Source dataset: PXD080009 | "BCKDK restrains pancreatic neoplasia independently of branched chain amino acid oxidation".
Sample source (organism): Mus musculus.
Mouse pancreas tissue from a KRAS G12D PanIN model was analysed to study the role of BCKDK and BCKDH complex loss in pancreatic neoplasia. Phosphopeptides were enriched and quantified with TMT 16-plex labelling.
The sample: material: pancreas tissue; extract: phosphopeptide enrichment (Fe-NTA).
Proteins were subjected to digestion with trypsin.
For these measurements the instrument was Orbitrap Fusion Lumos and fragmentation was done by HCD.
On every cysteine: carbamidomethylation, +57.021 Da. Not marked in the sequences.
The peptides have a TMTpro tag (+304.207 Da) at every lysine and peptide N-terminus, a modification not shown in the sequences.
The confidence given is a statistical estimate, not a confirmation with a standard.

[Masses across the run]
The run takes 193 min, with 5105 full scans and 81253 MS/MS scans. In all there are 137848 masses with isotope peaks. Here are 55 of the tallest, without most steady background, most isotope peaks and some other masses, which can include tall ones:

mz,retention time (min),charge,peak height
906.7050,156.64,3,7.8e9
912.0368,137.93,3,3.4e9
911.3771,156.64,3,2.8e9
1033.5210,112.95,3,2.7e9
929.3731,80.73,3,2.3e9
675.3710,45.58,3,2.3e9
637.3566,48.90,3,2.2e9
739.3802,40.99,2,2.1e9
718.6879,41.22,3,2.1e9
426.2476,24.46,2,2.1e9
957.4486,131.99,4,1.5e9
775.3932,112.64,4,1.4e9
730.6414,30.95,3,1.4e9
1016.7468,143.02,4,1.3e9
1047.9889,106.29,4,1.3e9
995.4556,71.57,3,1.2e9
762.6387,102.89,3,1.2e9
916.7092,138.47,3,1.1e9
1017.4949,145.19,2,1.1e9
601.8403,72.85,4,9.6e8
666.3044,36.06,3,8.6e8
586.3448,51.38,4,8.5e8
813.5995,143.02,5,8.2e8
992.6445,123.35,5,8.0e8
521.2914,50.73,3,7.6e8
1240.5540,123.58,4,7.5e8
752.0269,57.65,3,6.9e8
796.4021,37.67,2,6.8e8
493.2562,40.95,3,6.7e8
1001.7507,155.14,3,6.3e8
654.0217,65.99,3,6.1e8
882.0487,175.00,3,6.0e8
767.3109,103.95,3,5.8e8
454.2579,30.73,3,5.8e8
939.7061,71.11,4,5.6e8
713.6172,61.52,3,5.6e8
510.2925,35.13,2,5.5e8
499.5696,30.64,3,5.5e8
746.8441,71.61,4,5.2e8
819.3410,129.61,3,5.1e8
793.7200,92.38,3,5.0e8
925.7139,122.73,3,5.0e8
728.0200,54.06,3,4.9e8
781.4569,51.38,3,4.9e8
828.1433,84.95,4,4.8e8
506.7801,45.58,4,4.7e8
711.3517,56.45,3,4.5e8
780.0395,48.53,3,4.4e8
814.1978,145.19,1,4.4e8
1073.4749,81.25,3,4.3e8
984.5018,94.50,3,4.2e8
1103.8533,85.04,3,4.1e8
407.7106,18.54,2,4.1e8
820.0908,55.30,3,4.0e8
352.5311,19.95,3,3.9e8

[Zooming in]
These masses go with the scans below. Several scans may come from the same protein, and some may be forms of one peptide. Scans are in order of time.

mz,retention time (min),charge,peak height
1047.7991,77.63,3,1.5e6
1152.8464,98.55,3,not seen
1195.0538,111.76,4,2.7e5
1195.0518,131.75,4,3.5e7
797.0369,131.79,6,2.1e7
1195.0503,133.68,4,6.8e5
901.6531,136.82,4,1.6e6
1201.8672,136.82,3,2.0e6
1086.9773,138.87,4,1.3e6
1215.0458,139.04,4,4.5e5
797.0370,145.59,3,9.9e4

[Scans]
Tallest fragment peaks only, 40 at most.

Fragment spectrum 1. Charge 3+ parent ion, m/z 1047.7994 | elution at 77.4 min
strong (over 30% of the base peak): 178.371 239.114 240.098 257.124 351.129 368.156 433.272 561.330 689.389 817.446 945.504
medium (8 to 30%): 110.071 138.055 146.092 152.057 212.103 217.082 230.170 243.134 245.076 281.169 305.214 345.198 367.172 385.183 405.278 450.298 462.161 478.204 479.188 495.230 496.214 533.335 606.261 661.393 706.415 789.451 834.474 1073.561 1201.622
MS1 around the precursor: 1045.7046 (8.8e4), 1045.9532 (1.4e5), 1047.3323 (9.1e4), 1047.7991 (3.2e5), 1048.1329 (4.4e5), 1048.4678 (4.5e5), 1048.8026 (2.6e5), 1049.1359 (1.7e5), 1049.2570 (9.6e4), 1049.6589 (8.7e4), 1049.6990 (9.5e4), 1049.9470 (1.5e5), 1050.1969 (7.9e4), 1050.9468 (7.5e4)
Candidate: QQQQQQQQQQQEQQHSS[Phospho]FEDEL
Confidence: low
Close rivals: QQQQQQQQQQQEQQHS[Phospho]SFEDEL, low
These differ only in where the modification sits.
Fragment assignments for the leading candidate:
* 110.071 = imm. H
* 217.082 = int. ED-CO
* 243.134 = y2-H2O
* 245.076 = int. ED
* 257.124 = int. QQ
* 305.214 = tag ion
* 385.183 = int. QQQ
* 405.278 = a1
* 433.272 = b1
* 533.335 = a2
* 561.330 = b2
* 661.393 = a3
* 689.389 = b3
* 789.451 = a4
* 817.446 = b4
* 945.504 = b5
* 1073.561 = b6
* 1201.622 = b7

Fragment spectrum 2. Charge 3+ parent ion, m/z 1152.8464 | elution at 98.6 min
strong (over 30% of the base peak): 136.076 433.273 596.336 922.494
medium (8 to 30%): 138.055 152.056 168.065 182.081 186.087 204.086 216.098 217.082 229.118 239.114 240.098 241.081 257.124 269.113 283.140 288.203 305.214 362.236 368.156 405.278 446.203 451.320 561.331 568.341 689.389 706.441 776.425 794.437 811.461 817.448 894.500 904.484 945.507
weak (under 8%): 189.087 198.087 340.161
Candidate: QQQQQQQQQQQEQQHSS[Phospho]FEDELSEV
Confidence: very low
Close rivals: QQQQQQQQQQQEQQHS[Phospho]SFEDELSEV, very low; QQQQQQQQQQQEQQHSSFEDELS[Phospho]EV, very low
These differ only in where the modification sits.
Fragment assignments for the leading candidate:
* 229.118 = y2-H2O
* 305.214 = tag ion
* 405.278 = a1
* 433.273 = b1
* 561.331 = b2
* 689.389 = b3
* 817.448 = b4
* 945.507 = b5

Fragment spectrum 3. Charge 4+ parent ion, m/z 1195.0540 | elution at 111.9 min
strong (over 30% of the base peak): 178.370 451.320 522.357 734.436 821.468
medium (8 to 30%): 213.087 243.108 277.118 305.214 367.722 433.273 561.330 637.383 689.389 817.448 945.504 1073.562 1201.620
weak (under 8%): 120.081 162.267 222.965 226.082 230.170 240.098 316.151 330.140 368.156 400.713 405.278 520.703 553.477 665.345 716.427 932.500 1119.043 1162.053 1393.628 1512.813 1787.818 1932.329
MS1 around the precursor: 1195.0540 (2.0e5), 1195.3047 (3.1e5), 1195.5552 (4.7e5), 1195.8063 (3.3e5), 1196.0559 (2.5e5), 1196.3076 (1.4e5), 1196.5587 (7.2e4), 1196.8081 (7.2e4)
Candidate: QQQQQQQQQQQEQQHSSFEDELS[Phospho]EVFENQSPDAK
Confidence: low
Close rivals: QQQQQQQQQQQEQQHSS[Phospho]FEDELSEVFENQSPDAK, very low; QQQQQQQQQQQEQQHS[Phospho]SFEDELSEVFENQSPDAK, very low
These differ only in where the modification sits.
Fragment assignments for the leading candidate:
* 120.081 = imm. F
* 213.087 = int. PD
* 243.108 = int. NQ
* 277.118 = int. FE
* 305.214 = tag ion
* 330.140 = int. NQS
* 367.722 = y4 2+
* 405.278 = a1
* 433.273 = b1
* 451.320 = y1
* 522.357 = y2
* 561.330 = b2
* 637.383 = y3
* 689.389 = b3
* 716.427 = y4-H2O
* 734.436 = y4
* 817.448 = b4
* 821.468 = y5
* 932.500 = y6-NH3
* 945.504 = b5
* 1073.562 = b6
* 1162.053 = b16 2+
* 1201.620 = b7

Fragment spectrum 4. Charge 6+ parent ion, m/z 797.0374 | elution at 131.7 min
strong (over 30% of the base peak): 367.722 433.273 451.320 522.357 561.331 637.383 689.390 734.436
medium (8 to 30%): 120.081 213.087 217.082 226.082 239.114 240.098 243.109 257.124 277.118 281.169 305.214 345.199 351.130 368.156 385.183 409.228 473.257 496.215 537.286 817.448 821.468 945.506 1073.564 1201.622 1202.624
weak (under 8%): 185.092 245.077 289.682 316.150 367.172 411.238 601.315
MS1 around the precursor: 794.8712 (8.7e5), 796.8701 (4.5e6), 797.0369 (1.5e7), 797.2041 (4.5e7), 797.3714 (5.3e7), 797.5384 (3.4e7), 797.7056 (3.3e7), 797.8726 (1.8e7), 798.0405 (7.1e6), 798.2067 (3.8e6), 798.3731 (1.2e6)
Candidate: QQQQQQQQQQQEQQHSSFEDELS[Phospho]EVFENQSPDAK
Confidence: very low
Close rivals: QQQQQQQQQQQEQQHS[Phospho]SFEDELSEVFENQSPDAK, very low; QQQQQQQQQQQEQQHSS[Phospho]FEDELSEVFENQSPDAK, very low
These differ only in where the modification sits.
Fragment assignments for the leading candidate:
* 120.081 = imm. F
* 185.092 = int. SP
* 213.087 = int. PD
* 217.082 = int. ED-CO
* 243.109 = int. NQ
* 245.077 = int. ED
* 257.124 = int. QQ
* 277.118 = int. FE
* 305.214 = tag ion
* 367.722 = y4 2+
* 385.183 = int. QQQ
* 411.238 = y5 2+
* 433.273 = b1
* 451.320 = y1
* 522.357 = y2
* 561.331 = b2
* 637.383 = y3
* 689.390 = b3
* 734.436 = y4
* 817.448 = b4
* 821.468 = y5
* 945.506 = b5
* 1073.564 = b6
* 1201.622 = b7
* 1202.624 = b7 M+1

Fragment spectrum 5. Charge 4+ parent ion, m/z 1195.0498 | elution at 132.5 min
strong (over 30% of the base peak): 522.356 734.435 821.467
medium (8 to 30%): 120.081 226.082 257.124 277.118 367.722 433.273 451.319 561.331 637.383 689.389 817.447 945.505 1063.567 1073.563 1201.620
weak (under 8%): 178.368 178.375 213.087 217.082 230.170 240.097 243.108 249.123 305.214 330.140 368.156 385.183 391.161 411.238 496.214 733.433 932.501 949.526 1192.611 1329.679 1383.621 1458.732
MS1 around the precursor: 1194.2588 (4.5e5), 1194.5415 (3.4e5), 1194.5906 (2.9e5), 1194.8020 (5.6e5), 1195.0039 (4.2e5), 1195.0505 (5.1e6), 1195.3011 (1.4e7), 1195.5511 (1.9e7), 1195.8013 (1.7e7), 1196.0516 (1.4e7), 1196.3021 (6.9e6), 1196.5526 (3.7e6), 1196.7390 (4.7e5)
Candidate: QQQQQQQQQQQEQQHS[Phospho]SFEDELSEVFENQSPDAK
Confidence: very low
Close rivals: QQQQQQQQQQQEQQHSS[Phospho]FEDELSEVFENQSPDAK, very low; QQQQQQQQQQQEQQHSSFEDELS[Phospho]EVFENQSPDAK, very low
These differ only in where the modification sits.
Fragment assignments for the leading candidate:
* 120.081 = imm. F
* 213.087 = int. PD
* 217.082 = int. SE
* 243.108 = int. NQ
* 249.123 = int. FE-CO
* 257.124 = int. QQ
* 277.118 = int. FE
* 305.214 = tag ion
* 330.140 = int. NQS
* 367.722 = y4 2+
* 385.183 = int. QQQ
* 391.161 = int. FEN
* 411.238 = y5 2+
* 433.273 = b1
* 451.319 = y1
* 522.356 = y2
* 561.331 = b2
* 637.383 = y3
* 689.389 = b3
* 734.435 = y4
* 817.447 = b4
* 821.467 = y5
* 932.501 = y6-NH3
* 945.505 = b5
* 949.526 = y6
* 1063.567 = y7
* 1073.563 = b6
* 1192.611 = y8
* 1201.620 = b7
* 1329.679 = b8
* 1383.621 = b19 2+

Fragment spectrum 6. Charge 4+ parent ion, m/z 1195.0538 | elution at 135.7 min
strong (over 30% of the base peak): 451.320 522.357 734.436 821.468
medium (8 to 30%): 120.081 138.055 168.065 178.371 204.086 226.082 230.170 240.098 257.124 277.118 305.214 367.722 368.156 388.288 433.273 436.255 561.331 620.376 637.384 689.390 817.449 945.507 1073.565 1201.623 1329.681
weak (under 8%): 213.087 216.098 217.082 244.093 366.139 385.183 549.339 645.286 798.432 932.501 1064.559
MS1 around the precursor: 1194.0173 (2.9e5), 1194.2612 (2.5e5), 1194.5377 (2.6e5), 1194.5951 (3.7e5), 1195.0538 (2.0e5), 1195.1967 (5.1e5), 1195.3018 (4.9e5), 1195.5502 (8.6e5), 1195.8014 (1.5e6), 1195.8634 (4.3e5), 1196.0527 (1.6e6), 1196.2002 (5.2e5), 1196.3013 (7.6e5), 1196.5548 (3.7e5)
Candidate: QQQQQQQQQQQEQQHSSFEDELS[Phospho]EVFENQSPDAK
Confidence: very low
Close rivals: QQQQQQQQQQQEQQHS[Phospho]SFEDELSEVFENQSPDAK, very low; QQQQQQQQQQQEQQHSS[Phospho]FEDELSEVFENQSPDAK, very low
These differ only in where the modification sits.
Fragment assignments for the leading candidate:
* 120.081 = imm. F
* 213.087 = int. PD
* 216.098 = int. QS
* 226.082 = int. EN-H2O
* 244.093 = int. EN
* 257.124 = int. QQ
* 277.118 = int. FE
* 305.214 = tag ion
* 367.722 = y4 2+
* 385.183 = int. QQQ
* 433.273 = b1
* 451.320 = y1
* 522.357 = y2
* 561.331 = b2
* 637.384 = y3
* 689.390 = b3
* 734.436 = y4
* 817.449 = b4
* 821.468 = y5
* 932.501 = y6-NH3
* 945.507 = b5
* 1073.565 = b6
* 1201.623 = b7
* 1329.681 = b8

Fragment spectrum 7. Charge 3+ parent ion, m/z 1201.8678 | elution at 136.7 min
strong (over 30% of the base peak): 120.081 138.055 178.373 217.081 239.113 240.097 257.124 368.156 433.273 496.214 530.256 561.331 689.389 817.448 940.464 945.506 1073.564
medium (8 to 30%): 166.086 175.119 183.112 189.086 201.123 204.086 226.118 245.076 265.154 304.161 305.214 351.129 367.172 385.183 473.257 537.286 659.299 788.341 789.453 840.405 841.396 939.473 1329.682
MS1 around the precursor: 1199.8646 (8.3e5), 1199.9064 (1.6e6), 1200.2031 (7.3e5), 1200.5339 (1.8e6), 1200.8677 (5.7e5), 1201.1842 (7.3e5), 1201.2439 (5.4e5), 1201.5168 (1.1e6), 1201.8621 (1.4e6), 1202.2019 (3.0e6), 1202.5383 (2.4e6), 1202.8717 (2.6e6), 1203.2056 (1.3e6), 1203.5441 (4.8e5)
Candidate: QQQQQQQQQQQEQQHSSFEDELS[Phospho]EVF
Confidence: very low
Close rivals: QQQQQQQQQQQEQQHSS[Phospho]FEDELSEVF, very low; QQQQQQQQQQQEQQHS[Phospho]SFEDELSEVF, very low
These differ only in where the modification sits.
Fragment assignments for the leading candidate:
* 120.081 = imm. F
* 166.086 = y1
* 217.081 = int. ED-CO
* 245.076 = int. ED
* 257.124 = int. QQ
* 265.154 = y2
* 305.214 = tag ion
* 385.183 = int. QQQ
* 433.273 = b1
* 561.331 = b2
* 689.389 = b3
* 789.453 = a4
* 817.448 = b4
* 945.506 = b5
* 1073.564 = b6
* 1329.682 = b8

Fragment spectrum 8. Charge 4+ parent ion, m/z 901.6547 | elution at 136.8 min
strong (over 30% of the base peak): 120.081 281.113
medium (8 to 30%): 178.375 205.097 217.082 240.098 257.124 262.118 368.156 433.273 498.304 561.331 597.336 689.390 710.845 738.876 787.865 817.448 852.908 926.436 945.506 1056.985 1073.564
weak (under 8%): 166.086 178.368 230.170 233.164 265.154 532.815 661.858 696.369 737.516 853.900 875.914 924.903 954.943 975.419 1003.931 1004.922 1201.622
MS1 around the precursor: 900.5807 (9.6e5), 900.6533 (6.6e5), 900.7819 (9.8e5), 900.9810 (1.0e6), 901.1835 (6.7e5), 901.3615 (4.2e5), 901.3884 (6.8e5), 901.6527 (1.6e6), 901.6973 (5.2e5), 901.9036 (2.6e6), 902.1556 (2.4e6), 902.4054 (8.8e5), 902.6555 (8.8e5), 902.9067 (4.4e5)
Candidate: QQQQQQQQQQQEQQHSS[Phospho]FEDELSEVF
Confidence: very low
Close rivals: QQQQQQQQQQQEQQHS[Phospho]SFEDELSEVF, very low; QQQQQQQQQQQEQQHSSFEDELS[Phospho]EVF, very low
These differ only in where the modification sits.
Fragment assignments for the leading candidate:
* 120.081 = imm. F
* 166.086 = y1
* 217.082 = int. SE
* 257.124 = int. QQ
* 265.154 = y2
* 433.273 = b1
* 561.331 = b2
* 689.390 = b3
* 817.448 = b4
* 945.506 = b5
* 1073.564 = b6
* 1201.622 = b7

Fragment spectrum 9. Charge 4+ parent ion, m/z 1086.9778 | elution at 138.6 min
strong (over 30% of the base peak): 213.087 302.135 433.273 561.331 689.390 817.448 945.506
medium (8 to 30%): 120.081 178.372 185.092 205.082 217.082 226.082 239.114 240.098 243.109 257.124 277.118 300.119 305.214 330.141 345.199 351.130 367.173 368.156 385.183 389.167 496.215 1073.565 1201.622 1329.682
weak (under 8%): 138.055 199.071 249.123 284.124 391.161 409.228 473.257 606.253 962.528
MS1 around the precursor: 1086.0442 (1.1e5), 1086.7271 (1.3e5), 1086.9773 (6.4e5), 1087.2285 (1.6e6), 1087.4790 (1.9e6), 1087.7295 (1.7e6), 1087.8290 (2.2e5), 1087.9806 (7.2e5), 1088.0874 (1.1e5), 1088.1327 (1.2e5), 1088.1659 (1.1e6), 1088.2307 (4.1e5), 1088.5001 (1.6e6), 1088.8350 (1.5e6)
Candidate: QQQQQQQQQQQEQQHSSFEDELS[Phospho]EVFENQSPDA
Confidence: very low
Close rivals: QQQQQQQQQQQEQQHSS[Phospho]FEDELSEVFENQSPDA, very low; QQQQQQQQQQQEQQHS[Phospho]SFEDELSEVFENQSPDA, very low; QQQQQQQQQQQEQQHSSFEDELSEVFENQS[Phospho]PDA, very low
These differ only in where the modification sits.
Fragment assignments for the leading candidate:
* 120.081 = imm. F
* 185.092 = int. SP
* 205.082 = y2
* 213.087 = int. PD
* 243.109 = int. NQ
* 249.123 = int. FE-CO
* 257.124 = int. QQ
* 277.118 = int. FE
* 284.124 = y3-H2O
* 300.119 = int. SPD
* 302.135 = y3
* 305.214 = tag ion
* 330.141 = int. NQS
* 385.183 = int. QQQ
* 389.167 = y4
* 391.161 = int. FEN
* 433.273 = b1
* 561.331 = b2
* 689.390 = b3
* 817.448 = b4
* 945.506 = b5
* 1073.565 = b6
* 1201.622 = b7
* 1329.682 = b8

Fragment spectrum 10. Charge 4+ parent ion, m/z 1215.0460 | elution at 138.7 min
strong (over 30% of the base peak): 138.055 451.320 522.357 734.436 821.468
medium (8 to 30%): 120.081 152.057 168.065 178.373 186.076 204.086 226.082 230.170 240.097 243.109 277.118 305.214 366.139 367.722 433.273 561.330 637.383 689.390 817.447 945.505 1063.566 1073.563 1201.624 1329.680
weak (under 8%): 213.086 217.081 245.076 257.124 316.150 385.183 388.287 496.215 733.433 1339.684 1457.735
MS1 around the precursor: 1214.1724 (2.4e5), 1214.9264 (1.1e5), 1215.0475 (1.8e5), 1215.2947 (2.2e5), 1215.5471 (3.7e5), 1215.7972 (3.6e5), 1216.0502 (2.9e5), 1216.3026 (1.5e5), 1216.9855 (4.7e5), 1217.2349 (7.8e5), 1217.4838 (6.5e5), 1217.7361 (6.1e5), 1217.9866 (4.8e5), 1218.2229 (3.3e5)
Candidate: QQQQQQQQQQQEQQHS[Phospho]SFEDELS[Phospho]EVFENQSPDAK
Confidence: very low
Close rivals: QQQQQQQQQQQEQQHS[Phospho]S[Phospho]FEDELSEVFENQSPDAK, very low; QQQQQQQQQQQEQQHSS[Phospho]FEDELS[Phospho]EVFENQSPDAK, very low
These differ only in where the modification sits.
Fragment assignments for the leading candidate:
* 120.081 = imm. F
* 213.086 = int. PD
* 217.081 = int. ED-CO
* 243.109 = int. NQ
* 245.076 = int. ED
* 257.124 = int. QQ
* 277.118 = int. FE
* 305.214 = tag ion
* 367.722 = y4 2+
* 385.183 = int. QQQ
* 433.273 = b1
* 451.320 = y1
* 522.357 = y2
* 561.330 = b2
* 637.383 = y3
* 689.390 = b3
* 734.436 = y4
* 817.447 = b4
* 821.468 = y5
* 945.505 = b5
* 1063.566 = y7
* 1073.563 = b6
* 1201.624 = b7
* 1329.680 = b8
* 1339.684 = y9
* 1457.735 = b9

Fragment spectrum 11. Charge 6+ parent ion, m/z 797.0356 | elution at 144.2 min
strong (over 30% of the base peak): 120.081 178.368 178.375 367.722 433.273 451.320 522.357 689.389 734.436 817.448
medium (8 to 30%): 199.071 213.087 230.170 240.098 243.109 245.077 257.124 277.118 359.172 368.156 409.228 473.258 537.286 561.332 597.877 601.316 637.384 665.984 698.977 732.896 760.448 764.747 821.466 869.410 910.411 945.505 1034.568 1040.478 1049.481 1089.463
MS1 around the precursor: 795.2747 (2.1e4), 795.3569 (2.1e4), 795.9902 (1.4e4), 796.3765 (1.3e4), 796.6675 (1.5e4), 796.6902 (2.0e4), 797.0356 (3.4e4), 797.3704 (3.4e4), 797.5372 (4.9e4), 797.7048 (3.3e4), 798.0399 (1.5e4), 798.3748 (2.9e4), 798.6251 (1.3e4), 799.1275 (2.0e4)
Candidate: QQQQQQQQQQQEQQHSSFEDELS[Phospho]EVFENQSPDAK
Confidence: very low
Close rivals: QQQQQQQQQQQEQQHS[Phospho]SFEDELSEVFENQSPDAK, very low; QQQQQQQQQQQEQQHSS[Phospho]FEDELSEVFENQSPDAK, very low; QQQQQQQQQQQEQQHSSFEDELSEVFENQS[Phospho]PDAK, very low
These differ only in where the modification sits.
Fragment assignments for the leading candidate:
* 120.081 = imm. F
* 213.087 = int. PD
* 243.109 = int. NQ
* 245.077 = int. ED
* 257.124 = int. QQ
* 277.118 = int. FE
* 367.722 = y4 2+
* 433.273 = b1
* 451.320 = y1
* 522.357 = y2
* 561.332 = b2
* 637.384 = y3
* 689.389 = b3
* 734.436 = y4
* 817.448 = b4
* 821.466 = y5
* 945.505 = b5

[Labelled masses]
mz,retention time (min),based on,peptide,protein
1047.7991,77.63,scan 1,QQQQQQQQQQQEQQHSS[Phospho]FEDEL (site uncertain),Chga
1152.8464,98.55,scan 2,QQQQQQQQQQQEQQHSS[Phospho]FEDELSEV (only a guess),"Chga, if the peptide is right"
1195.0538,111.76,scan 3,QQQQQQQQQQQEQQHSSFEDELS[Phospho]EVFENQSPDAK (site uncertain),Chga
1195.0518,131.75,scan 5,QQQQQQQQQQQEQQHS[Phospho]SFEDELSEVFENQSPDAK (site uncertain),Chga
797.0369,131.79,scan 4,QQQQQQQQQQQEQQHSSFEDELS[Phospho]EVFENQSPDAK (site uncertain),Chga
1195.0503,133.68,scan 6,QQQQQQQQQQQEQQHSSFEDELS[Phospho]EVFENQSPDAK (site uncertain),Chga
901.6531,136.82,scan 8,QQQQQQQQQQQEQQHSS[Phospho]FEDELSEVF (site uncertain),Chga
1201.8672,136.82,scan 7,QQQQQQQQQQQEQQHSSFEDELS[Phospho]EVF (site uncertain),Chga
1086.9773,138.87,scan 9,QQQQQQQQQQQEQQHSSFEDELS[Phospho]EVFENQSPDA (site uncertain),Chga
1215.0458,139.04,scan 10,QQQQQQQQQQQEQQHS[Phospho]SFEDELS[Phospho]EVFENQSPDAK (site uncertain),Chga
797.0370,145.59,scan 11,QQQQQQQQQQQEQQHSSFEDELS[Phospho]EVFENQSPDAK (site uncertain),Chga

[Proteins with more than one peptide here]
- Scans 1, 3, 4, 5, 6, 7, 8, 9, 10 and 11: 4 peptides of Chromogranin-A (Chga, P26339). These scans cover residues 103-136 of its 463 residues. Scan 2 may belong here too.